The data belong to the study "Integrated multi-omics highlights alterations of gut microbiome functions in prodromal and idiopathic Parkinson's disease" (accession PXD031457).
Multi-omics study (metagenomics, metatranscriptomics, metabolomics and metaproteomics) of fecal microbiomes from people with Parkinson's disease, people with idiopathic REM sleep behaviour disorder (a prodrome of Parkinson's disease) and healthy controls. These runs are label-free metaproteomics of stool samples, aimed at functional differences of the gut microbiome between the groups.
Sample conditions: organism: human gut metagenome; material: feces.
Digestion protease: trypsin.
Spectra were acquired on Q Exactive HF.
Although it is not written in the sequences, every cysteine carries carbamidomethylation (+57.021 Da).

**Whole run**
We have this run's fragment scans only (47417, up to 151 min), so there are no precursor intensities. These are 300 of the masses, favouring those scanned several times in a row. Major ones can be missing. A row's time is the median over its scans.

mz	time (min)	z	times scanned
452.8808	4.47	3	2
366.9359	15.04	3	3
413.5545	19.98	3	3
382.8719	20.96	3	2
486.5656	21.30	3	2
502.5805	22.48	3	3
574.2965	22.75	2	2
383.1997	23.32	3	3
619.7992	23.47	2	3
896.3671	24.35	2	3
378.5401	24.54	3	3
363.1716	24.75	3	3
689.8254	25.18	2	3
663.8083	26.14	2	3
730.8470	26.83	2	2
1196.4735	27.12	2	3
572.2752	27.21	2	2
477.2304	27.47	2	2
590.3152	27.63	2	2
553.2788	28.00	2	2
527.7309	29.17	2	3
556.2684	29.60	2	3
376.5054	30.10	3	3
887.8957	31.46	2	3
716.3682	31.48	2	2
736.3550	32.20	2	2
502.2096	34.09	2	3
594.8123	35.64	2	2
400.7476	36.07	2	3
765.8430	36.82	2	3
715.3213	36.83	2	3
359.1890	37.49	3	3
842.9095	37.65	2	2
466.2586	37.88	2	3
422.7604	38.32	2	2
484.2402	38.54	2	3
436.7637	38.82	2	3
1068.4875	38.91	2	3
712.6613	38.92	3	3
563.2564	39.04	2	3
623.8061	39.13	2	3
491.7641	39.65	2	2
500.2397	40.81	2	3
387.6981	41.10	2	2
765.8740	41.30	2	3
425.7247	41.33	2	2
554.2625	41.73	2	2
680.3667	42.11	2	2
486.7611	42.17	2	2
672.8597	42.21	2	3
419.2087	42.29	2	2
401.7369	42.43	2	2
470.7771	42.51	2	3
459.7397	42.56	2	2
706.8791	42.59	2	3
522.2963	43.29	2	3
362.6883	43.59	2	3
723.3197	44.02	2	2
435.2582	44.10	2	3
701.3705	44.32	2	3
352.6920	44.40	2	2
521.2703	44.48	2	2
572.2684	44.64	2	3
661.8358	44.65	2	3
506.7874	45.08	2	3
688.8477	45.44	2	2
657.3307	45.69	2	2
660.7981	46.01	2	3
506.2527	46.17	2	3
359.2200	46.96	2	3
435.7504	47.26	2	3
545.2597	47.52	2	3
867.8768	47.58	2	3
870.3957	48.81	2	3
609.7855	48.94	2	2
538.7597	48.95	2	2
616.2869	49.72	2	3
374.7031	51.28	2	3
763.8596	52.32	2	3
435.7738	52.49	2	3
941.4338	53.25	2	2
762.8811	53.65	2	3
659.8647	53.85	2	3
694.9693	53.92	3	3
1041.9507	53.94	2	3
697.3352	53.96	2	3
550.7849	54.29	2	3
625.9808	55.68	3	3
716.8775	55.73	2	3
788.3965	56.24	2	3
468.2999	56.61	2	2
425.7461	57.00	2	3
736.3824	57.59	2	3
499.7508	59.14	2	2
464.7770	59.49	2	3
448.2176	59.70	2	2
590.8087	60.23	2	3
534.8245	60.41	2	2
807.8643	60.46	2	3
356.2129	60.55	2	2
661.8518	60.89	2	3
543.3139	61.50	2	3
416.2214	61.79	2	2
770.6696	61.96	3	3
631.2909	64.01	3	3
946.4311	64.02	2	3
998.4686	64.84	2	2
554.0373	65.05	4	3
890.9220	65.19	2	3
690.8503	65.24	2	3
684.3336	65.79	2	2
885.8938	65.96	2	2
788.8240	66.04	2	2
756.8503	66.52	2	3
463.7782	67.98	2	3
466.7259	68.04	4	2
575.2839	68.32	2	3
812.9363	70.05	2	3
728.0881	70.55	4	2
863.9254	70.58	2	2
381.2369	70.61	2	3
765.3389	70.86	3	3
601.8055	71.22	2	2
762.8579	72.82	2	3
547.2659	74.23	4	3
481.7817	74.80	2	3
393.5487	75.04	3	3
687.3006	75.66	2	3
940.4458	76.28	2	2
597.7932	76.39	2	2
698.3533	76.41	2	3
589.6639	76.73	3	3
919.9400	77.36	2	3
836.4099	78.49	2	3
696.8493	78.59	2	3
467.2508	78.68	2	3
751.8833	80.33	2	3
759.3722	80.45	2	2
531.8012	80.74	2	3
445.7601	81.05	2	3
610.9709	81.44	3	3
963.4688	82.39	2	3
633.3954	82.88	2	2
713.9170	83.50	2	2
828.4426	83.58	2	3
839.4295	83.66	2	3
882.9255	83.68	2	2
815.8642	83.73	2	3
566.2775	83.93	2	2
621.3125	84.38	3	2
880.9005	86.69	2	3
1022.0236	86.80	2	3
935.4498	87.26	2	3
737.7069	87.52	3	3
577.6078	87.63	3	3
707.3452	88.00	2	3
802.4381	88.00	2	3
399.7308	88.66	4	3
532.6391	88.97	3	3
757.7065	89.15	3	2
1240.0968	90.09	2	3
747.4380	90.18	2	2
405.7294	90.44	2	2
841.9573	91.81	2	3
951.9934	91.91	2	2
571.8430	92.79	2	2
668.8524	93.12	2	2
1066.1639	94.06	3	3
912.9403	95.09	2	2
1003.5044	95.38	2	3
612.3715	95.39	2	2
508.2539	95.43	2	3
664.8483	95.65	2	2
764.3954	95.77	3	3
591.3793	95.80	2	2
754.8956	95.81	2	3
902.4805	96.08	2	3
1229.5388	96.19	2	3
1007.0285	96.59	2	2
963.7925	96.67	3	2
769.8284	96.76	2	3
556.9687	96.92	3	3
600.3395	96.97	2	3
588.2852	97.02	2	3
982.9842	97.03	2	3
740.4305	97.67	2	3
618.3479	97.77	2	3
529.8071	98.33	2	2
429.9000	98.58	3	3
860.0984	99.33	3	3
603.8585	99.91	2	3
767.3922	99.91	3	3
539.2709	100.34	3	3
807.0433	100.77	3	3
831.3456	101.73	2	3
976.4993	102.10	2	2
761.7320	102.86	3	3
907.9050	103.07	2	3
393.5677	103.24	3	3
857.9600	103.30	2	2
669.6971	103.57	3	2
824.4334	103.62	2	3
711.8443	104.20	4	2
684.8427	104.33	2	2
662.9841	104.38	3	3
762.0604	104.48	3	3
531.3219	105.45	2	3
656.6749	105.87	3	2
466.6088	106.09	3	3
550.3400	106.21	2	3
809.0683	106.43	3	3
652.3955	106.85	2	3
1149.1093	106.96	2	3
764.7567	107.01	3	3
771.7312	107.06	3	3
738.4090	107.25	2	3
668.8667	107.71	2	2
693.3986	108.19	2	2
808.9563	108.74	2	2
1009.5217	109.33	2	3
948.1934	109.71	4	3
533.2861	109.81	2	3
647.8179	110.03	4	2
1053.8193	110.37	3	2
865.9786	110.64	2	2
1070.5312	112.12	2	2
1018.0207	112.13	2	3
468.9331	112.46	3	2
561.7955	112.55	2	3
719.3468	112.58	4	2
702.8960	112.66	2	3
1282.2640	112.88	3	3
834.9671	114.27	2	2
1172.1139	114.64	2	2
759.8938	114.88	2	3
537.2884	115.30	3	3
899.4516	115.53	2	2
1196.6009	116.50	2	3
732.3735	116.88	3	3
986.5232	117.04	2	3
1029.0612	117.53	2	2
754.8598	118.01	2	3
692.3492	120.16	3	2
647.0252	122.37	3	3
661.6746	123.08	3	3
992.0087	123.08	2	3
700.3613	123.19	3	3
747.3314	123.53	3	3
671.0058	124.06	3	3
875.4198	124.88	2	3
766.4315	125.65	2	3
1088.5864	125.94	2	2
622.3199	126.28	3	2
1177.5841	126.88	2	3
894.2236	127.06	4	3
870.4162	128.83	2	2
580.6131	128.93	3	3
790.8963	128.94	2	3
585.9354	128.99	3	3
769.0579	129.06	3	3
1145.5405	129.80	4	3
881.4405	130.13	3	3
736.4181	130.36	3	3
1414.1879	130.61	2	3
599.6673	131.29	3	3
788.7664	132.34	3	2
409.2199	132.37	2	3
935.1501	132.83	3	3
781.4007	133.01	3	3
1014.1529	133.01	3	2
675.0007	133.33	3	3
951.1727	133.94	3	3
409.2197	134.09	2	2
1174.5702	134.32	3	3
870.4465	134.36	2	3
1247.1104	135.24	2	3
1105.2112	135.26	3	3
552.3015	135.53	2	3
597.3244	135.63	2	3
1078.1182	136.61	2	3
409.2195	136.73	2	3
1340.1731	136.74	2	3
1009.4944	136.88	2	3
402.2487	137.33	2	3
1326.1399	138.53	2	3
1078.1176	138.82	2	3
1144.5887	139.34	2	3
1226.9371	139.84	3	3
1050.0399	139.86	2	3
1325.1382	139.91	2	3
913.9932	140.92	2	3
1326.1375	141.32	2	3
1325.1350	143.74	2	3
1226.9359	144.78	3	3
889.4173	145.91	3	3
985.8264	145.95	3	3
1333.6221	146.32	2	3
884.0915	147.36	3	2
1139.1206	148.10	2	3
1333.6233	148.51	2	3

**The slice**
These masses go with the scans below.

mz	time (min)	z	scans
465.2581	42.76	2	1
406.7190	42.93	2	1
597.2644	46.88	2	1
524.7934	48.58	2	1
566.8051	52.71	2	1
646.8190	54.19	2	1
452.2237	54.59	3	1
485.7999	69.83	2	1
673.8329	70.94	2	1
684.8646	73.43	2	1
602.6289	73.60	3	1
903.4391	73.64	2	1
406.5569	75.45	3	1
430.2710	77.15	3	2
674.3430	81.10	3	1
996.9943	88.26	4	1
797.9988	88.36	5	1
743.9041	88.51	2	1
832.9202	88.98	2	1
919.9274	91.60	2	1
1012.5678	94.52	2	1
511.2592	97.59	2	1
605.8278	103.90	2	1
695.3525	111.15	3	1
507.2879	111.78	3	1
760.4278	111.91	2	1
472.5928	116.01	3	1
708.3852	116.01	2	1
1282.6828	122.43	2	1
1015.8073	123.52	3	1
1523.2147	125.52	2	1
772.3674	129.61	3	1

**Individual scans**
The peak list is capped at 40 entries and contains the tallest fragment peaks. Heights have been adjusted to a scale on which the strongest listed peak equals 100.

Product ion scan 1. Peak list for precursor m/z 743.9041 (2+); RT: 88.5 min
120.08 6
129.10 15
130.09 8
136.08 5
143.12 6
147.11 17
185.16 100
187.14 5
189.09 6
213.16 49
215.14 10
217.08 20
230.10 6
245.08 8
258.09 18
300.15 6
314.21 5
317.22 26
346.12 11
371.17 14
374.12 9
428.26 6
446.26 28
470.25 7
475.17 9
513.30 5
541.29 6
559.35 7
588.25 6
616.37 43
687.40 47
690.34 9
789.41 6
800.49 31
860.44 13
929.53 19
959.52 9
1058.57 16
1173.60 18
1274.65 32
Proposed peptide: VLTDEELAGIEGLK
Assignment confidence: 99%
Alternatives: -
Peak annotations:
m/z 129.10: y1-H2O
m/z 130.09: y1-NH3
m/z 147.11: y1
m/z 185.16: a2
m/z 187.14: int(LT-CO)
m/z 189.09: int(TD-CO)
m/z 213.16: b2
m/z 215.14: int(LT)
m/z 217.08: int(TD)
m/z 245.08: int(DE)
m/z 300.15: int(GIE)
m/z 314.21: b3
m/z 317.22: y3
m/z 346.12: int(TDE)
m/z 374.12: int(DEE)
m/z 446.26: y4
m/z 475.17: int(TDEE)
m/z 559.35: y5
m/z 616.37: y6
m/z 687.40: y7
m/z 800.49: y8
m/z 929.53: y9
m/z 1058.57: y10
m/z 1173.60: y11
m/z 1274.65: y12

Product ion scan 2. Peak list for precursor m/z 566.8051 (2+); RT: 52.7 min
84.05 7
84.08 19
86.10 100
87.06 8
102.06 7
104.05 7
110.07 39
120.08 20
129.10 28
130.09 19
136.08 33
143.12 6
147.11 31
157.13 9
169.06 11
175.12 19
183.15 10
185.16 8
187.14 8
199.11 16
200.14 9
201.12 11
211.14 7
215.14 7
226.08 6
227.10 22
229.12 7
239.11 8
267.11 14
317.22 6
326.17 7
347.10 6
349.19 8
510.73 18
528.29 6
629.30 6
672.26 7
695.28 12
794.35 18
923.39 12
Proposed peptide: HEVSSYLGIK
Assignment confidence: 90%
Alternatives: -
Peak annotations:
m/z 84.05: immonium E-H2O
m/z 84.08: immonium K-NH3
m/z 86.10: immonium L/I
m/z 102.06: immonium E
m/z 110.07: immonium H
m/z 129.10: y1-H2O
m/z 130.09: y1-NH3
m/z 136.08: immonium Y
m/z 147.11: y1
m/z 201.12: int(EV-CO)
m/z 229.12: int(EV)
m/z 239.11: a2
m/z 267.11: b2
m/z 317.22: y3
Further peaks fit a co-eluting peptide: IPEVCADMAK/2 at m/z 567.27, with b2 211.14, y3 349.19, y6 695.28, y7 794.35, y8 923.39

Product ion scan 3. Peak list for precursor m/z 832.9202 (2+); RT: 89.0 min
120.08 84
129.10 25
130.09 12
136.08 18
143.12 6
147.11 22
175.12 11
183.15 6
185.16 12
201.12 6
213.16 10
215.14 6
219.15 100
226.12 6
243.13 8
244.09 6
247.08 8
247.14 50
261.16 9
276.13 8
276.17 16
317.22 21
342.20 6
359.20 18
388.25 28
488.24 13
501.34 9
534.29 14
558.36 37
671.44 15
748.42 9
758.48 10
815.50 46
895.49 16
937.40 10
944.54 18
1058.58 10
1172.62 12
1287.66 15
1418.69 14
Proposed peptide: FVMDNNEGSLGLAGLK
Assignment confidence: 99%
Alternatives: -
Peak annotations:
m/z 120.08: immonium F
m/z 129.10: y1-H2O
m/z 130.09: y1-NH3
m/z 147.11: y1
m/z 201.12: int(SL)
m/z 219.15: a2
m/z 244.09: int(NE)
m/z 247.14: b2
m/z 317.22: y3
m/z 388.25: y4
m/z 501.34: y5
m/z 558.36: y6
m/z 671.44: y7
m/z 758.48: y8
m/z 815.50: y9
m/z 944.54: y10
m/z 1058.58: y11
m/z 1172.62: y12
m/z 1287.66: y13
m/z 1418.69: y14

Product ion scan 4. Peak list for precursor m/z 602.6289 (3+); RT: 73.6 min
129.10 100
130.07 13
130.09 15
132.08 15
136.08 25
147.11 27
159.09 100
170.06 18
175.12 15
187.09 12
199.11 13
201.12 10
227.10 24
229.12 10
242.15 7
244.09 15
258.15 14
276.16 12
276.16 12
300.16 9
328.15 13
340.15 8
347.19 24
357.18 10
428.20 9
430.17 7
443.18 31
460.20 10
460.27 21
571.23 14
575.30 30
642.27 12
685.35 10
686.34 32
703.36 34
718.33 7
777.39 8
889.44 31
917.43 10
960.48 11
Proposed peptide: FKPETDQAWQDLAEK
Assignment confidence: 99%
Alternatives: -
Peak annotations:
m/z 129.10: y1-H2O
m/z 130.09: y1-NH3
m/z 147.11: y1
m/z 159.09: immonium W
m/z 199.11: int(PE-CO)
m/z 201.12: int(DL-CO)
m/z 227.10: int(PE)
m/z 229.12: int(DL)
m/z 244.09: int(DQ)
m/z 258.15: y2-H2O
m/z 300.16: int(DLA)
m/z 328.15: int(PET)
m/z 347.19: y3
m/z 357.18: int(QDL)
m/z 430.17: int(WQD)
m/z 443.18: int(PETD)
m/z 460.27: y4
m/z 571.23: int(PETDQ)
m/z 575.30: y5
m/z 642.27: int(PETDQA)
m/z 685.35: y6-H2O
m/z 686.34: y6-NH3
m/z 703.36: y6
m/z 718.33: b6
m/z 889.44: y7
m/z 917.43: b8
m/z 960.48: y8

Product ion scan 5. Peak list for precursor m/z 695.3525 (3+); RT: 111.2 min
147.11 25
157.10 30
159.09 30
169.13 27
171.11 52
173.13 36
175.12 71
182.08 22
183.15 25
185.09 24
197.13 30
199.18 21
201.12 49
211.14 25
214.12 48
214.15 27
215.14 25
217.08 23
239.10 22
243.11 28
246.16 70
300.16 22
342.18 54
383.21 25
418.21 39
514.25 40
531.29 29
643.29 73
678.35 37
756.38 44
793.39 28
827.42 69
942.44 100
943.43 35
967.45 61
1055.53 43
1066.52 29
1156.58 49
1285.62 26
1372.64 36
Proposed peptide: VNQIGSLSETLDAIEMAHR
Assignment confidence: 99%
Alternatives: -
Peak annotations:
m/z 171.11: int(IG)
m/z 173.13: int(SL-CO)
m/z 175.12: y1
m/z 197.13: int(TL-H2O)
m/z 201.12: int(SL)
m/z 214.12: b2
m/z 215.14: int(TL)
m/z 217.08: int(SE)
m/z 243.11: int(NQ)
m/z 300.16: int(LDA)
m/z 342.18: b3
m/z 383.21: y3
m/z 514.25: y4
m/z 643.29: y5
m/z 756.38: y6
m/z 827.42: y7
m/z 942.44: y8
m/z 1055.53: y9
m/z 1156.58: y10
m/z 1285.62: y11
m/z 1372.64: y12

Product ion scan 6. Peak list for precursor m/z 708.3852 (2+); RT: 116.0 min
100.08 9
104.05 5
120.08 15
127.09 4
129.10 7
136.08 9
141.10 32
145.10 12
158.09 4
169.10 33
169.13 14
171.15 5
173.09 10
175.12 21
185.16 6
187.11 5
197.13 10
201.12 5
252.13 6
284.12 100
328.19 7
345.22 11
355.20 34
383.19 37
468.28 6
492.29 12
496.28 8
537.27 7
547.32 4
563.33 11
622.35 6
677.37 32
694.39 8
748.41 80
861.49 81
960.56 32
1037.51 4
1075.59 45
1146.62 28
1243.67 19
Proposed peptide: ATPGEVLANAFGLR
Assignment confidence: 99%
Alternatives: -
Peak annotations:
m/z 120.08: immonium F
m/z 145.10: a2
m/z 158.09: y1-NH3
m/z 173.09: b2
m/z 175.12: y1
m/z 252.13: b3-H2O
m/z 284.12: int(PGE)
m/z 345.22: y3
m/z 383.19: int(PGEV)
m/z 492.29: y4
m/z 496.28: int(PGEVL)
m/z 537.27: b6-H2O
m/z 563.33: y5
m/z 622.35: y12^2+
m/z 677.37: y6
m/z 748.41: y7
m/z 861.49: y8
m/z 960.56: y9
m/z 1146.62: y11
m/z 1243.67: y12

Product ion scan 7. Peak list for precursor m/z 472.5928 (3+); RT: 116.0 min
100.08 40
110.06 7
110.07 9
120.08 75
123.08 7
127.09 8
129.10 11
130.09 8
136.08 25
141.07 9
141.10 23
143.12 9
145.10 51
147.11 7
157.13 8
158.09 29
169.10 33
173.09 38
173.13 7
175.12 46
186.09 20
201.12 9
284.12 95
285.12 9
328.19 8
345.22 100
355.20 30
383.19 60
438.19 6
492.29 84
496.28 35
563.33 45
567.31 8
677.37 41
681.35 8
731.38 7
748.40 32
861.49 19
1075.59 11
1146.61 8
Same neutral mass as scan 6, at another charge and at about the same time. The peaks in common include scan 6's y1, y3, y4, y5, y6, y7, y8 and y11.
Proposed peptide: ATPGEVLANAFGLR
Assignment confidence: 99%
Alternatives: -
Peak annotations:
m/z 120.08: immonium F
m/z 145.10: a2
m/z 158.09: y1-NH3
m/z 173.09: b2
m/z 175.12: y1
m/z 186.09: int(AN)
m/z 284.12: int(PGE)
m/z 328.19: y3-NH3
m/z 345.22: y3
m/z 383.19: int(PGEV)
m/z 438.19: b5-H2O
m/z 492.29: y4
m/z 496.28: int(PGEVL)
m/z 563.33: y5
m/z 677.37: y6
m/z 731.38: y7-NH3
m/z 748.40: y7
m/z 861.49: y8
m/z 1146.61: y11

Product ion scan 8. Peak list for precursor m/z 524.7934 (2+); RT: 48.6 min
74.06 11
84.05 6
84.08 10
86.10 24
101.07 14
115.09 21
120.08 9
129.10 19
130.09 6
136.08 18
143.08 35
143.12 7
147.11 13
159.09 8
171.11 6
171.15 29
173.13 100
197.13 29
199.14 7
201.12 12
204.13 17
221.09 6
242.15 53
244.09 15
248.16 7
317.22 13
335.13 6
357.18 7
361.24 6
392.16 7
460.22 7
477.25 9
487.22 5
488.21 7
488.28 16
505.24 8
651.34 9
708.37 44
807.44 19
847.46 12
Proposed peptide: AAVVGYGNIGK
Assignment confidence: 99%
Alternatives: -
Peak annotations:
m/z 84.08: immonium K-NH3
m/z 86.10: immonium L/I
m/z 115.09: a2
m/z 129.10: y1-H2O
m/z 130.09: y1-NH3
m/z 136.08: immonium Y
m/z 143.08: b2
m/z 143.12: int(AV-CO)
m/z 147.11: y1
m/z 171.11: int(AV)
m/z 171.15: int(VV-CO)
m/z 199.14: int(VV)
m/z 204.13: y2
m/z 221.09: int(GY)
m/z 242.15: b3
m/z 317.22: y3
m/z 335.13: int(YGN)
m/z 392.16: int(GYGN)
m/z 488.28: y5
m/z 651.34: y6
m/z 708.37: y7
m/z 807.44: y8

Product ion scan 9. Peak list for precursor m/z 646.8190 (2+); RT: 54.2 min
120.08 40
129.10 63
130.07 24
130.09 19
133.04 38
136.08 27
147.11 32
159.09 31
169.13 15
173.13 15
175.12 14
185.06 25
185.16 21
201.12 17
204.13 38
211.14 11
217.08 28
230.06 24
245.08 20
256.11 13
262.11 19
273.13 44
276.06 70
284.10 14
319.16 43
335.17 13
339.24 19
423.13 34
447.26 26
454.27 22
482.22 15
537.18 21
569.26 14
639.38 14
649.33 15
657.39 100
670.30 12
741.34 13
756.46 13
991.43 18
Proposed peptide: CDFNVPLKDGK
Assignment confidence: 99%
Alternatives: -
Peak annotations:
m/z 120.08: immonium F
m/z 129.10: y1-H2O
m/z 130.09: y1-NH3
m/z 133.04: a1
m/z 147.11: y1
m/z 204.13: y2
m/z 211.14: int(PL)
m/z 276.06: b2
m/z 319.16: y3
m/z 339.24: int(PLK)
m/z 423.13: b3
m/z 447.26: y4
m/z 454.27: int(PLKD)
m/z 537.18: b4
m/z 639.38: y6-H2O
m/z 657.39: y6
m/z 756.46: y7

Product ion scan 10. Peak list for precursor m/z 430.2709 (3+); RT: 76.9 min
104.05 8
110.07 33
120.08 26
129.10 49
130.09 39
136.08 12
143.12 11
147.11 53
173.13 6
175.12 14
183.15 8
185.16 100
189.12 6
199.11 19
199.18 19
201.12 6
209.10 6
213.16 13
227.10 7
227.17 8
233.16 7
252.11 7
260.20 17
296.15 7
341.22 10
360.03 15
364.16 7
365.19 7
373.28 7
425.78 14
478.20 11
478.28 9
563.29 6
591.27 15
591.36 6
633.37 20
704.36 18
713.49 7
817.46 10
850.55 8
Proposed peptide: VIPEHNLLLIK
Assignment confidence: 99%
Alternatives: -
Peak annotations:
m/z 110.07: immonium H
m/z 129.10: y1-H2O
m/z 130.09: y1-NH3
m/z 147.11: y1
m/z 185.16: a2
m/z 199.11: int(PE-CO)
m/z 199.18: int(LL-CO)
m/z 213.16: b2
m/z 227.10: int(PE)
m/z 227.17: int(LL)
m/z 252.11: int(HN)
m/z 260.20: y2
m/z 341.22: int(NLL)
m/z 364.16: int(PEH)
m/z 365.19: int(HNL)
m/z 373.28: y3
m/z 425.78: y7^2+
m/z 478.20: int(PEHN)
m/z 478.28: int(HNLL)
m/z 713.49: y6
m/z 850.55: y7

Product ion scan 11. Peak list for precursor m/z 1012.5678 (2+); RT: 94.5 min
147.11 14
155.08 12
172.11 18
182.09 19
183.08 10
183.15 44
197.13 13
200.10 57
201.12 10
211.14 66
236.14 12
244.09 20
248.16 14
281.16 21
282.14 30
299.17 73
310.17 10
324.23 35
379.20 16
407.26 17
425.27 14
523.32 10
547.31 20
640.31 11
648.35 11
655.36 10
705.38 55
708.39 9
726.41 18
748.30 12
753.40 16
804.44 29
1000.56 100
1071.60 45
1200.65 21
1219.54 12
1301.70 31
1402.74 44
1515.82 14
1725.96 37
Proposed peptide: QAVPLLTTEAPVVGTGIETK
Assignment confidence: 99%
Alternatives: -
Peak annotations:
m/z 147.11: y1
m/z 172.11: a2
m/z 182.09: b2-H2O
m/z 183.08: b2-NH3
m/z 183.15: int(PL-CO)
m/z 197.13: int(VP)
m/z 200.10: b2
m/z 211.14: int(PL)
m/z 248.16: y2
m/z 281.16: b3-H2O
m/z 282.14: b3-NH3
m/z 299.17: b3
m/z 324.23: int(PLL)
m/z 379.20: b4-NH3
m/z 425.27: int(PLLT)
m/z 547.31: y5
m/z 648.35: y6
m/z 655.36: int(PLLTTE)
m/z 705.38: y7
m/z 804.44: y8
m/z 1000.56: y10
m/z 1071.60: y11
m/z 1200.65: y12
m/z 1301.70: y13
m/z 1402.74: y14
m/z 1515.82: y15
m/z 1725.96: y17

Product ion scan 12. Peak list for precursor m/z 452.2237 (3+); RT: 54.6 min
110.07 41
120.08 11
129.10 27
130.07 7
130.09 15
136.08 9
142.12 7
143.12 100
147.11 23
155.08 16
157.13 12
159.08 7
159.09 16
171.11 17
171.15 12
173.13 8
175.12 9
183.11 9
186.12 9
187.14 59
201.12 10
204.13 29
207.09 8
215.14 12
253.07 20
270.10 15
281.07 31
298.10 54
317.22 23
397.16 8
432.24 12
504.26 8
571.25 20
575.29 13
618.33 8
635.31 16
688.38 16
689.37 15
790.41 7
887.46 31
Proposed peptide: AVCHPTAWDLGK
Assignment confidence: 99%
Alternatives: -
Peak annotations:
m/z 110.07: immonium H
m/z 129.10: y1-H2O
m/z 130.09: y1-NH3
m/z 143.12: a2
m/z 147.11: y1
m/z 159.09: immonium W
m/z 171.11: b2
m/z 186.12: y2-H2O
m/z 204.13: y2
m/z 270.10: int(CH-CO)
m/z 298.10: int(CH)
m/z 317.22: y3
m/z 397.16: int(VCH)
m/z 432.24: y4
m/z 504.26: y9-NH3^2+
m/z 571.25: int(PTAWD)
m/z 618.33: y5
m/z 790.41: y7
m/z 887.46: y8

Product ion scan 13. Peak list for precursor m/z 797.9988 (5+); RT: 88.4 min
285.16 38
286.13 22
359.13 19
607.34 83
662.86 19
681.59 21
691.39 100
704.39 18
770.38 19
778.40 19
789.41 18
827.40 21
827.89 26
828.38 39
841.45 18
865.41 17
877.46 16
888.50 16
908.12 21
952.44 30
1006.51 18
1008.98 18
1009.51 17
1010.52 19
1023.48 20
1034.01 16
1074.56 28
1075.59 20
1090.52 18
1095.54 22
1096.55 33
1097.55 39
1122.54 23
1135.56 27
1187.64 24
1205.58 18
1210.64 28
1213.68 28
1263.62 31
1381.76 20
Proposed peptide: LDGLLEHVEEQPQETTVPRPTPSENFAEHTINTQK via the M+1 peak
Assignment confidence: 60%
Alternatives: -
Peak annotations:
m/z 286.13: b3
m/z 704.39: y6
m/z 778.40: b7
m/z 841.45: y7
m/z 877.46: b8
m/z 908.12: y24^3+
m/z 1006.51: b9
m/z 1034.01: y18^2+
m/z 1135.56: b10
m/z 1263.62: b11

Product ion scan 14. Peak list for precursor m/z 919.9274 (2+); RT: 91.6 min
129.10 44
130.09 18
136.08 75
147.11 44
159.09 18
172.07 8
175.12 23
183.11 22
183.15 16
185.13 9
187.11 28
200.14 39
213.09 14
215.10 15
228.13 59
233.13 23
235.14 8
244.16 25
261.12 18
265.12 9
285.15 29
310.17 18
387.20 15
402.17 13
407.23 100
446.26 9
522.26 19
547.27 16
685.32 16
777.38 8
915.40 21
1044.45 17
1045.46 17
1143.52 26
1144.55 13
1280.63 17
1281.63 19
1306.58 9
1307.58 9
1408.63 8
Proposed peptide: INGFTYVETEYDPYK
Assignment confidence: 99%
Alternatives: -
Peak annotations:
m/z 129.10: y1-H2O
m/z 130.09: y1-NH3
m/z 136.08: immonium Y
m/z 147.11: y1
m/z 172.07: int(NG)
m/z 200.14: a2
m/z 213.09: int(DP)
m/z 228.13: b2
m/z 233.13: int(PY-CO)
m/z 261.12: int(PY)
m/z 265.12: int(TY)
m/z 285.15: b3
m/z 310.17: y2
m/z 407.23: y3
m/z 522.26: y4
m/z 685.32: y5
m/z 915.40: y7
m/z 1044.45: y8
m/z 1045.46: y8 13C
m/z 1143.52: y9
m/z 1306.58: y10
m/z 1307.58: y10 13C

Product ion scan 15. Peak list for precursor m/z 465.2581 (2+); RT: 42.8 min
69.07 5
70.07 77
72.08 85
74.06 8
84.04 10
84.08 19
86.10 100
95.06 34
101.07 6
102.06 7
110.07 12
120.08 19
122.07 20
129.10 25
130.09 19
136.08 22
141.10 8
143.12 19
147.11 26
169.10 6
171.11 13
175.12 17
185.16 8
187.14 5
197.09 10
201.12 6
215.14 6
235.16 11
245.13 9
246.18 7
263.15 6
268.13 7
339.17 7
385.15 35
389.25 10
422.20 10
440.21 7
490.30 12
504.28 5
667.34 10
Proposed peptide: unknown

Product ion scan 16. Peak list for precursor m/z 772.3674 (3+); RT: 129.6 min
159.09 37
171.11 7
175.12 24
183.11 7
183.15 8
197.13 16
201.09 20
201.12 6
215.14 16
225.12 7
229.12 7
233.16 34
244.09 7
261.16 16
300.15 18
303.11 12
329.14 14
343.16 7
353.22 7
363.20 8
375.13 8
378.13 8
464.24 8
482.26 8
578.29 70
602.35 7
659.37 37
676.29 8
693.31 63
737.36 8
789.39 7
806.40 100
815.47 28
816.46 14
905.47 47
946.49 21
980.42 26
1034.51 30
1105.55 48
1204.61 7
Proposed peptide: LFFDDVNEMVAEVIDNTTSR
Assignment confidence: 99%
Alternatives: -
Peak annotations:
m/z 171.11: int(VA)
m/z 175.12: y1
m/z 201.09: int(AE)
m/z 201.12: int(EV-CO)
m/z 229.12: int(EV)
m/z 233.16: a2
m/z 244.09: int(NE)
m/z 261.16: b2
m/z 300.15: int(VAE)
m/z 329.14: int(DVN)
m/z 343.16: int(VNE)
m/z 363.20: y3
m/z 378.13: int(FDD)
m/z 464.24: y4
m/z 578.29: y5
m/z 676.29: y6-NH3
m/z 693.31: y6
m/z 737.36: b6
m/z 806.40: y7
m/z 905.47: y8
m/z 980.42: b8
m/z 1034.51: y9
m/z 1105.55: y10
m/z 1204.61: y11

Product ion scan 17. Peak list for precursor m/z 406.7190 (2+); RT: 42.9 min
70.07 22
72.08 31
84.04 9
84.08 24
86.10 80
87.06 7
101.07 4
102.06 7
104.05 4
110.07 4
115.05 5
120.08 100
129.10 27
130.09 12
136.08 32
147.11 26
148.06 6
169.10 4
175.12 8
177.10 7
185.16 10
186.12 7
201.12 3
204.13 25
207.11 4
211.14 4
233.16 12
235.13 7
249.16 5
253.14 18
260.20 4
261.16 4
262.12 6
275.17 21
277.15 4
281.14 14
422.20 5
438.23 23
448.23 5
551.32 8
Proposed peptide: GGFIYAGK
Assignment confidence: 99%
Alternatives: -
Peak annotations:
m/z 84.08: immonium K-NH3
m/z 86.10: immonium L/I
m/z 87.06: a2
m/z 115.05: b2
m/z 120.08: immonium F
m/z 129.10: y1-H2O
m/z 130.09: y1-NH3
m/z 136.08: immonium Y
m/z 147.11: y1
m/z 186.12: y2-H2O
m/z 204.13: y2
m/z 233.16: int(FI-CO)
m/z 249.16: int(IY-CO)
m/z 261.16: int(FI)
m/z 262.12: b3
m/z 275.17: y3
m/z 277.15: int(IY)
m/z 438.23: y4
m/z 551.32: y5

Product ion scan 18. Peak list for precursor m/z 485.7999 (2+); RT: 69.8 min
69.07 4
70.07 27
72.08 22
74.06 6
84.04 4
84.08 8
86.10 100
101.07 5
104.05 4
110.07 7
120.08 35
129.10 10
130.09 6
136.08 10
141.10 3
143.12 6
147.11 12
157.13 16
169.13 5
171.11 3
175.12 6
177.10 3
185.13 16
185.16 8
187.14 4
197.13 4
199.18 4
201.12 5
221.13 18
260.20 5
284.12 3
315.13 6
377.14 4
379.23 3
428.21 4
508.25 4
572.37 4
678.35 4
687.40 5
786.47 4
Proposed peptide: IAVDGAALLK
Assignment confidence: 99%
Alternatives: -
Peak annotations:
m/z 72.08: immonium V
m/z 84.08: immonium K-NH3
m/z 86.10: immonium L/I
m/z 129.10: y1-H2O
m/z 130.09: y1-NH3
m/z 143.12: int(AV-CO)
m/z 147.11: y1
m/z 157.13: a2
m/z 171.11: int(AV)
m/z 185.13: b2
m/z 260.20: y2
m/z 315.13: int(DGAA)
m/z 572.37: y6
m/z 687.40: y7
m/z 786.47: y8

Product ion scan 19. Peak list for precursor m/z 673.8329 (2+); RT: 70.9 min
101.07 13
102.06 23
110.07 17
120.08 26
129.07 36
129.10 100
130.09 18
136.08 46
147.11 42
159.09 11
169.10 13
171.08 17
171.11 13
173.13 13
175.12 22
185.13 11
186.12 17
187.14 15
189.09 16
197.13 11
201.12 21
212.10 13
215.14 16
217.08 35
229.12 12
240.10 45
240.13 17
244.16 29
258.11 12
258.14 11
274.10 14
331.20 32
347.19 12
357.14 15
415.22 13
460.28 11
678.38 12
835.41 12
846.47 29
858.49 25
Proposed peptide: EQENPAAFLAEK
Assignment confidence: 99%
Alternatives: -
Peak annotations:
m/z 101.07: immonium Q
m/z 102.06: a1
m/z 120.08: immonium F
m/z 129.10: y1-H2O
m/z 130.09: y1-NH3
m/z 147.11: y1
m/z 240.10: b2-H2O
m/z 240.13: int(PAA)
m/z 258.11: b2
m/z 258.14: y2-H2O
m/z 347.19: y3
m/z 415.22: y8-NH3^2+
m/z 460.28: y4
m/z 678.38: y6
m/z 846.47: y8

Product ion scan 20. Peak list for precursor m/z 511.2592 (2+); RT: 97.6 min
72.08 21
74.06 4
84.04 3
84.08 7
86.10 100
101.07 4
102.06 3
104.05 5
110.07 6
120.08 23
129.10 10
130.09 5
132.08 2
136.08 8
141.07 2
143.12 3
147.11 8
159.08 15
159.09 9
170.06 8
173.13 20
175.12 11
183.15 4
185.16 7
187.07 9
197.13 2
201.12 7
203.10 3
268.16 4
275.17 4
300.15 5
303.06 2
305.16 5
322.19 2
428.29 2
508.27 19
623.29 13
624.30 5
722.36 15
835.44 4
Proposed peptide: DAIVDWFR
Assignment confidence: 99%
Alternatives: -
Peak annotations:
m/z 72.08: immonium V
m/z 86.10: immonium L/I
m/z 120.08: immonium F
m/z 159.08: a2
m/z 159.09: immonium W
m/z 175.12: y1
m/z 187.07: b2
m/z 300.15: b3
m/z 305.16: y2-NH3
m/z 322.19: y2
m/z 508.27: y3
m/z 623.29: y4
m/z 722.36: y5
m/z 835.44: y6

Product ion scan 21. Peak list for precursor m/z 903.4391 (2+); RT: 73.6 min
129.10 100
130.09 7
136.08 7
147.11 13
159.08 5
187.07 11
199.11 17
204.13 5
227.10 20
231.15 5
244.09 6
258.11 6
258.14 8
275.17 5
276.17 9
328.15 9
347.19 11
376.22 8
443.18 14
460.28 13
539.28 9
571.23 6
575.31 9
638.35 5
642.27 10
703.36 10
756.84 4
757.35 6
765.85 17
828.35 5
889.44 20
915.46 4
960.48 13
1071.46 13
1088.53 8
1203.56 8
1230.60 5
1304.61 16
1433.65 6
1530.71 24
The same neutral mass as scan 4, in a different charge state and at about the same time. Recurring here: scan 4's y1, y3, y4, y6, y7 and y8.
Proposed peptide: FKPETDQAWQDLAEK
Assignment confidence: 99%
Alternatives: -
Peak annotations:
m/z 129.10: y1-H2O
m/z 130.09: y1-NH3
m/z 147.11: y1
m/z 199.11: int(PE-CO)
m/z 227.10: int(PE)
m/z 244.09: int(DQ)
m/z 258.14: y2-H2O
m/z 276.17: b2
m/z 328.15: int(PET)
m/z 347.19: y3
m/z 443.18: int(PETD)
m/z 460.28: y4
m/z 571.23: int(PETDQ)
m/z 642.27: int(PETDQA)
m/z 703.36: y6
m/z 757.35: b13-NH3^2+
m/z 889.44: y7
m/z 960.48: y8
m/z 1088.53: y9
m/z 1203.56: y10
m/z 1304.61: y11
m/z 1433.65: y12
m/z 1530.71: b13

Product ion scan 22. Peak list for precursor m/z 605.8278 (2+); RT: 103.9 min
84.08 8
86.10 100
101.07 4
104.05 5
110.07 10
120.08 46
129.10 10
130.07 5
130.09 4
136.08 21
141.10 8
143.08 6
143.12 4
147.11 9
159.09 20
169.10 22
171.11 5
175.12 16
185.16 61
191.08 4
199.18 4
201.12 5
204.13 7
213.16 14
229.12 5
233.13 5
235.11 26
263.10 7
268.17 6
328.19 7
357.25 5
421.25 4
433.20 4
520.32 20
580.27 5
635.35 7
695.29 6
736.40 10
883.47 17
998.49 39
Proposed peptide: VIDFTDVFVR
Assignment confidence: 99%
Alternatives: -
Peak annotations:
m/z 86.10: immonium L/I
m/z 120.08: immonium F
m/z 175.12: y1
m/z 185.16: a2
m/z 201.12: int(ID-CO)
m/z 213.16: b2
m/z 229.12: int(ID)
m/z 235.11: int(DF-CO)
m/z 263.10: int(DF)
m/z 328.19: b3
m/z 421.25: y3
m/z 520.32: y4
m/z 635.35: y5
m/z 736.40: y6
m/z 883.47: y7
m/z 998.49: y8

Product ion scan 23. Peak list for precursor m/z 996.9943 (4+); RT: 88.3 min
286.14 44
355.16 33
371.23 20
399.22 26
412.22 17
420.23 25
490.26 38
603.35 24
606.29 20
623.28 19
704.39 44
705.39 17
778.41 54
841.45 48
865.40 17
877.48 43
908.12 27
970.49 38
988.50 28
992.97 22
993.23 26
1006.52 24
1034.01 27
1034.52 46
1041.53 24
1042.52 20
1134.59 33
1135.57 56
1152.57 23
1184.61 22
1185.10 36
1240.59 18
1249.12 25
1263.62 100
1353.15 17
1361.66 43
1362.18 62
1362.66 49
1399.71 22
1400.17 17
Proposed peptide: LDGLLEHVEEQPQETTVPRPTPSENFAEHTINTQK
Assignment confidence: 90%
Alternatives: -
Peak annotations:
m/z 286.14: b3
m/z 355.16: int(EQP)
m/z 371.23: a4
m/z 399.22: b4
m/z 412.22: y7-H2O^2+
m/z 490.26: y4
m/z 603.35: y5
m/z 704.39: y6
m/z 778.41: b7
m/z 841.45: y7
m/z 877.48: b8
m/z 908.12: y24^3+
m/z 970.49: y8
m/z 988.50: b9-H2O
m/z 1006.52: b9
m/z 1034.01: y18^2+
m/z 1034.52: y18^2+ 13C
m/z 1041.53: y9
m/z 1135.57: b10
m/z 1184.61: y21^2+
m/z 1240.59: y22-NH3^2+
m/z 1249.12: y22^2+
m/z 1263.62: b11
m/z 1353.15: y24-NH3^2+
m/z 1361.66: y24^2+

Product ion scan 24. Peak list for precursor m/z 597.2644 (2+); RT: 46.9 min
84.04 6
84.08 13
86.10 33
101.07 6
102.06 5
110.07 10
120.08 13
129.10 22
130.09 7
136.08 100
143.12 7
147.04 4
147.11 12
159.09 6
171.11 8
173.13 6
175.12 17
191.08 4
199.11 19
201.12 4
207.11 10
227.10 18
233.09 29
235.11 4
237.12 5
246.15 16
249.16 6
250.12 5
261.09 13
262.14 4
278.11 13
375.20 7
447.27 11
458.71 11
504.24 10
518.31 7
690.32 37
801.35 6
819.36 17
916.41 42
Proposed peptide: YNPEWEEAR
Assignment confidence: 99%
Alternatives: -
Peak annotations:
m/z 84.04: immonium E-H2O
m/z 102.06: immonium E
m/z 136.08: immonium Y
m/z 159.09: immonium W
m/z 175.12: y1
m/z 199.11: int(PE-CO)
m/z 227.10: int(PE)
m/z 246.15: y2
m/z 250.12: a2
m/z 261.09: b2-NH3
m/z 278.11: b2
m/z 375.20: y3
m/z 458.71: y7^2+
m/z 504.24: y4
m/z 690.32: y5
m/z 801.35: y6-H2O
m/z 819.36: y6
m/z 916.41: y7

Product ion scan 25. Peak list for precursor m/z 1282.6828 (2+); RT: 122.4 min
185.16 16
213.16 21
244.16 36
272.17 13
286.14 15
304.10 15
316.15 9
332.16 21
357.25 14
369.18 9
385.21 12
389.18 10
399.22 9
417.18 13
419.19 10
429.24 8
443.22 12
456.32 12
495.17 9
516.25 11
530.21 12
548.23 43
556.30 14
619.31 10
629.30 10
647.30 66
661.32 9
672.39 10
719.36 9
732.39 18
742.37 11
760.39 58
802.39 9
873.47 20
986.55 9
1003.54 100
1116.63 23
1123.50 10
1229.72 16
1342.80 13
Proposed peptide: IVMDGLTYDDVLLIPAYSEVLPK
Assignment confidence: 99%
Alternatives: -
Peak annotations:
m/z 185.16: a2
m/z 213.16: b2
m/z 244.16: y2
m/z 286.14: int(DGL)
m/z 304.10: int(MDG)
m/z 316.15: int(SEV)
m/z 332.16: int(PAY)
m/z 357.25: y3
m/z 417.18: int(MDGL)
m/z 419.19: int(PAYS)
m/z 429.24: int(SEVL)
m/z 443.22: int(DDVL)
m/z 456.32: y4
m/z 495.17: int(TYDD)
m/z 516.25: b5
m/z 548.23: int(PAYSE)
m/z 647.30: int(PAYSEV)
m/z 672.39: y6
m/z 1003.54: y9
m/z 1116.63: y10
m/z 1123.50: b10
m/z 1229.72: y11
m/z 1342.80: y12

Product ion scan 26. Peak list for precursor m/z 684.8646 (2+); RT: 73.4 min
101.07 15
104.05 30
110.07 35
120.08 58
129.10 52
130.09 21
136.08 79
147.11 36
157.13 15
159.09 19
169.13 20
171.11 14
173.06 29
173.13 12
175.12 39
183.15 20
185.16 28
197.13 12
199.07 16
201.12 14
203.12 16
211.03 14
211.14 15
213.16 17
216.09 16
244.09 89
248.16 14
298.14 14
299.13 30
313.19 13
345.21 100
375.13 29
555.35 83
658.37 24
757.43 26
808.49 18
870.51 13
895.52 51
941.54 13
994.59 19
Proposed peptide: N(deam)GAMVSGPVPLPTK
Assignment confidence: 98%
Alternatives: -
Peak annotations:
m/z 104.05: immonium M
m/z 129.10: y1-H2O
m/z 130.09: y1-NH3
m/z 147.11: y1
m/z 169.13: int(PV-CO)
m/z 173.06: b2
m/z 183.15: int(PL-CO)
m/z 197.13: int(PV)
m/z 211.14: int(PL)
m/z 216.09: a3
m/z 244.09: b3
m/z 248.16: y2
m/z 345.21: y3
m/z 375.13: b4
m/z 555.35: y5
m/z 808.49: y8
m/z 895.52: y9
m/z 994.59: y10

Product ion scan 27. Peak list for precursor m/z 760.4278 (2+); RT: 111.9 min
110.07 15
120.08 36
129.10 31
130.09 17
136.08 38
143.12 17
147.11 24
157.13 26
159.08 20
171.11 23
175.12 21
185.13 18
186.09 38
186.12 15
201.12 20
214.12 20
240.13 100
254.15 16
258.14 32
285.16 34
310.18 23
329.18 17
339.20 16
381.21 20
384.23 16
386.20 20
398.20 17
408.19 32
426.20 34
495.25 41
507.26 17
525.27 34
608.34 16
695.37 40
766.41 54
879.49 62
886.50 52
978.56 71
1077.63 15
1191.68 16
Proposed peptide: GTVANVVLASLNAYK
Assignment confidence: 99%
Alternatives: -
Peak annotations:
m/z 129.10: y1-H2O
m/z 130.09: y1-NH3
m/z 136.08: immonium Y
m/z 143.12: int(VA-CO)
m/z 147.11: y1
m/z 157.13: int(LA-CO)
m/z 159.08: b2
m/z 171.11: int(VA)
m/z 185.13: int(LA)
m/z 186.09: int(AN)
m/z 186.12: int(NV-CO)
m/z 201.12: int(TV)
m/z 214.12: int(NV)
m/z 240.13: b3-H2O
m/z 258.14: b3
m/z 285.16: int(VAN)
m/z 310.18: y2
m/z 329.18: b4
m/z 381.21: y3
m/z 384.23: int(VANV)
m/z 386.20: int(TVAN)
m/z 426.20: b5-NH3
m/z 495.25: y4
m/z 525.27: b6-NH3
m/z 608.34: y5
m/z 695.37: y6
m/z 766.41: y7
m/z 879.49: y8
m/z 978.56: y9
m/z 1077.63: y10
m/z 1191.68: y11

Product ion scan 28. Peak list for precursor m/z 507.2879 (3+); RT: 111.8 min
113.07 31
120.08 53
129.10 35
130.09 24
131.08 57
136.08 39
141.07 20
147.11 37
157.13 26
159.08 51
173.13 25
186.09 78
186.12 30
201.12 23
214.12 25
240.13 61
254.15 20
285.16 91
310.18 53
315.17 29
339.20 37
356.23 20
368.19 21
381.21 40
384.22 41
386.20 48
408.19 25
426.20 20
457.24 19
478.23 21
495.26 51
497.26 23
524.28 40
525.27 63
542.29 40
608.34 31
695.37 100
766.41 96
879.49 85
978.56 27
The same neutral mass as scan 27, in a different charge state and at about the same time. Recurring here: scan 27's y2, y3, y4, y5, y6, y7, y8 and y9.
Proposed peptide: GTVANVVLASLNAYK
Assignment confidence: 99%
Alternatives: -
Peak annotations:
m/z 129.10: y1-H2O
m/z 130.09: y1-NH3
m/z 131.08: a2
m/z 136.08: immonium Y
m/z 141.07: b2-H2O
m/z 147.11: y1
m/z 159.08: b2
m/z 173.13: int(TV-CO)
m/z 186.09: int(AN)
m/z 186.12: int(NV-CO)
m/z 201.12: int(TV)
m/z 214.12: int(NV)
m/z 240.13: b3-H2O
m/z 285.16: int(VAN)
m/z 310.18: y2
m/z 315.17: int(SLN)
m/z 381.21: y3
m/z 384.22: int(VANV)
m/z 386.20: int(TVAN)
m/z 426.20: b5-NH3
m/z 478.23: y4-NH3
m/z 495.26: y4
m/z 524.28: b6-H2O
m/z 525.27: b6-NH3
m/z 542.29: b6
m/z 608.34: y5
m/z 695.37: y6
m/z 766.41: y7
m/z 879.49: y8
m/z 978.56: y9

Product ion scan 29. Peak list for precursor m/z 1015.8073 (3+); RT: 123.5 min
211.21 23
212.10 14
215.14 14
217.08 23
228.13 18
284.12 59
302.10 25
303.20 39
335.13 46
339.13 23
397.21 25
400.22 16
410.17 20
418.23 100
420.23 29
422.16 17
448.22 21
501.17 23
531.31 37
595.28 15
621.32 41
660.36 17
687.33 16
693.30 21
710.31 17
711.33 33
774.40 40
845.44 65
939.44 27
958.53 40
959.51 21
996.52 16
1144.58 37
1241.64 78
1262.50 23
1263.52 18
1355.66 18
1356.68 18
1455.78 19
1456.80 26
Proposed peptide: YGNLFDMYEEITDVNPGELANEIN(deam)GVK
Assignment confidence: 99%
Alternatives: -
Peak annotations:
m/z 212.10: int(NP)
m/z 215.14: int(IT)
m/z 217.08: int(TD)
m/z 228.13: int(NL)
m/z 284.12: int(PGE)
m/z 303.20: y3
m/z 335.13: b3
m/z 397.21: int(PGEL)
m/z 400.22: y4-H2O
m/z 418.23: y4
m/z 422.16: int(YEE)
m/z 448.22: b4
m/z 531.31: y5
m/z 595.28: b5
m/z 621.32: y12^2+
m/z 660.36: y6
m/z 710.31: b6
m/z 774.40: y7
m/z 845.44: y8
m/z 958.53: y9
m/z 1144.58: y11
m/z 1241.64: y12
m/z 1262.50: b10
m/z 1355.66: y13
m/z 1356.68: y13 13C

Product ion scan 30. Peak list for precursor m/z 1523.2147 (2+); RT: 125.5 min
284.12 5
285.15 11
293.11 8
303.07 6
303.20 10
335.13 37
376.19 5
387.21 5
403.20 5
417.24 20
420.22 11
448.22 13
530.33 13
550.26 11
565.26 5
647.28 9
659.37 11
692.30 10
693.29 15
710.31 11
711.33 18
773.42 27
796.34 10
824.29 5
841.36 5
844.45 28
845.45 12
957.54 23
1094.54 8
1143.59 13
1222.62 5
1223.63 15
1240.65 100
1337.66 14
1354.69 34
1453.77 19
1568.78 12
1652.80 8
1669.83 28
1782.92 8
Proposed peptide: YGNLFDMYEEITDVNPGELANEINGVK via the M+1 peak
Assignment confidence: 99%
Alternatives: -
Peak annotations:
m/z 284.12: int(PGE)
m/z 285.15: int(GNL)
m/z 293.11: int(YE)
m/z 303.20: y3
m/z 335.13: b3
m/z 376.19: int(LFD)
m/z 417.24: y4
m/z 420.22: a4
m/z 448.22: b4
m/z 530.33: y5
m/z 659.37: y6
m/z 692.30: b6-H2O
m/z 693.29: b6-NH3
m/z 710.31: b6
m/z 773.42: y7
m/z 841.36: b7
m/z 844.45: y8
m/z 957.54: y9
m/z 1143.59: y11
m/z 1222.62: y12-H2O
m/z 1223.63: y12-NH3
m/z 1240.65: y12
m/z 1337.66: y13-NH3
m/z 1354.69: y13
m/z 1453.77: y14
m/z 1568.78: y15
m/z 1652.80: y16-NH3
m/z 1669.83: y16
m/z 1782.92: y17

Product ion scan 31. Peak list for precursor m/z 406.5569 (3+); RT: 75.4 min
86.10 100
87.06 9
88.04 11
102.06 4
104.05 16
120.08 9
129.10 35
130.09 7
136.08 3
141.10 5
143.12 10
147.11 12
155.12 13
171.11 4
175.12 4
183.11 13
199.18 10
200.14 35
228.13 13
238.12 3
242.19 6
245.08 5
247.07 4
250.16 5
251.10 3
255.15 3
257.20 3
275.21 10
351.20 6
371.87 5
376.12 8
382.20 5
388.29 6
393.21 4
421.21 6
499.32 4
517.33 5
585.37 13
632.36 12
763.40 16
Proposed peptide: NLGGIMDELKK
Assignment confidence: 99%
Alternatives: -
Peak annotations:
m/z 86.10: immonium L/I
m/z 87.06: a1
m/z 88.04: immonium D
m/z 102.06: immonium E
m/z 104.05: immonium M
m/z 129.10: y1-H2O
m/z 130.09: y1-NH3
m/z 143.12: int(LG-CO)
m/z 147.11: y1
m/z 171.11: int(LG)
m/z 200.14: a2
m/z 228.13: b2
m/z 242.19: int(LK)
m/z 245.08: int(DE)
m/z 247.07: int(MD)
m/z 250.16: y4-H2O^2+
m/z 257.20: y2-H2O
m/z 275.21: y2
m/z 376.12: int(MDE)
m/z 382.20: y6^2+
m/z 388.29: y3
m/z 499.32: y4-H2O
m/z 517.33: y4
m/z 632.36: y5
m/z 763.40: y6

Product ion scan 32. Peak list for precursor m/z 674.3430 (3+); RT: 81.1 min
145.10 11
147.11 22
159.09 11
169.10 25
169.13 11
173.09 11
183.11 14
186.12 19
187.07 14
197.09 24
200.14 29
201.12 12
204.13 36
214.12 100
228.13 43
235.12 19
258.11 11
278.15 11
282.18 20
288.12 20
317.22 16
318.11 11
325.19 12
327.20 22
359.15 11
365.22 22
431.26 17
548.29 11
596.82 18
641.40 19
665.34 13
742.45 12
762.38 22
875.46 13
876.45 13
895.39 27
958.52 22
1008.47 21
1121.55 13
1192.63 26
Proposed peptide: VNLMDAANPHTDTPINLGK
Assignment confidence: 99%
Alternatives: -
Peak annotations:
m/z 147.11: y1
m/z 186.12: a2
m/z 187.07: int(DA)
m/z 197.09: b2-NH3
m/z 204.13: y2
m/z 214.12: b2
m/z 235.12: int(PH)
m/z 317.22: y3
m/z 318.11: int(MDA)
m/z 325.19: int(PIN)
m/z 327.20: b3
m/z 431.26: y4
m/z 548.29: y10^2+
m/z 596.82: y11^2+
m/z 641.40: y6
m/z 742.45: y7
m/z 958.52: y9
m/z 1192.63: y11
Further peaks fit a co-eluting peptide: INLLDDNQFTR/2 at m/z 674.85, with b2 228.13, y5 665.34, y7 895.39, y8 1008.47, y9 1121.55

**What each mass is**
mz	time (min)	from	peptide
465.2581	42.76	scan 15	not assigned
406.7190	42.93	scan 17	GGFIYAGK
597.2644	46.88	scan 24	YNPEWEEAR
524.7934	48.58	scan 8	AAVVGYGNIGK
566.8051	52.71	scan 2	HEVSSYLGIK
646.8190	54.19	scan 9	CDFNVPLKDGK
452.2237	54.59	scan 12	AVCHPTAWDLGK
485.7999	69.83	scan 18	IAVDGAALLK
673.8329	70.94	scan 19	EQENPAAFLAEK
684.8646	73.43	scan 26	N(deam)GAMVSGPVPLPTK
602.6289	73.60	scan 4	FKPETDQAWQDLAEK
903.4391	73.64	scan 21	FKPETDQAWQDLAEK
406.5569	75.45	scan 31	NLGGIMDELKK
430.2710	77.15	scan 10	VIPEHNLLLIK
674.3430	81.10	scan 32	VNLMDAANPHTDTPINLGK
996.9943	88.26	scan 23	LDGLLEHVEEQPQETTVPRPTPSENFAEHTINTQK
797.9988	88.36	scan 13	LDGLLEHVEEQPQETTVPRPTPSENFAEHTINTQK via the M+1 peak (uncertain)
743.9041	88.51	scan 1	VLTDEELAGIEGLK
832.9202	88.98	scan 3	FVMDNNEGSLGLAGLK
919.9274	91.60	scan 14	INGFTYVETEYDPYK
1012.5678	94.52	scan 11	QAVPLLTTEAPVVGTGIETK
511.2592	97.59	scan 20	DAIVDWFR
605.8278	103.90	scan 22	VIDFTDVFVR
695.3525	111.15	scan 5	VNQIGSLSETLDAIEMAHR
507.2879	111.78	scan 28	GTVANVVLASLNAYK
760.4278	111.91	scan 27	GTVANVVLASLNAYK
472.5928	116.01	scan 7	ATPGEVLANAFGLR
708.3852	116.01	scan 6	ATPGEVLANAFGLR
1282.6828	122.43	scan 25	IVMDGLTYDDVLLIPAYSEVLPK
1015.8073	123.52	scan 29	YGNLFDMYEEITDVNPGELANEIN(deam)GVK
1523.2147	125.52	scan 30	YGNLFDMYEEITDVNPGELANEINGVK via the M+1 peak
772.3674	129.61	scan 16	LFFDDVNEMVAEVIDNTTSR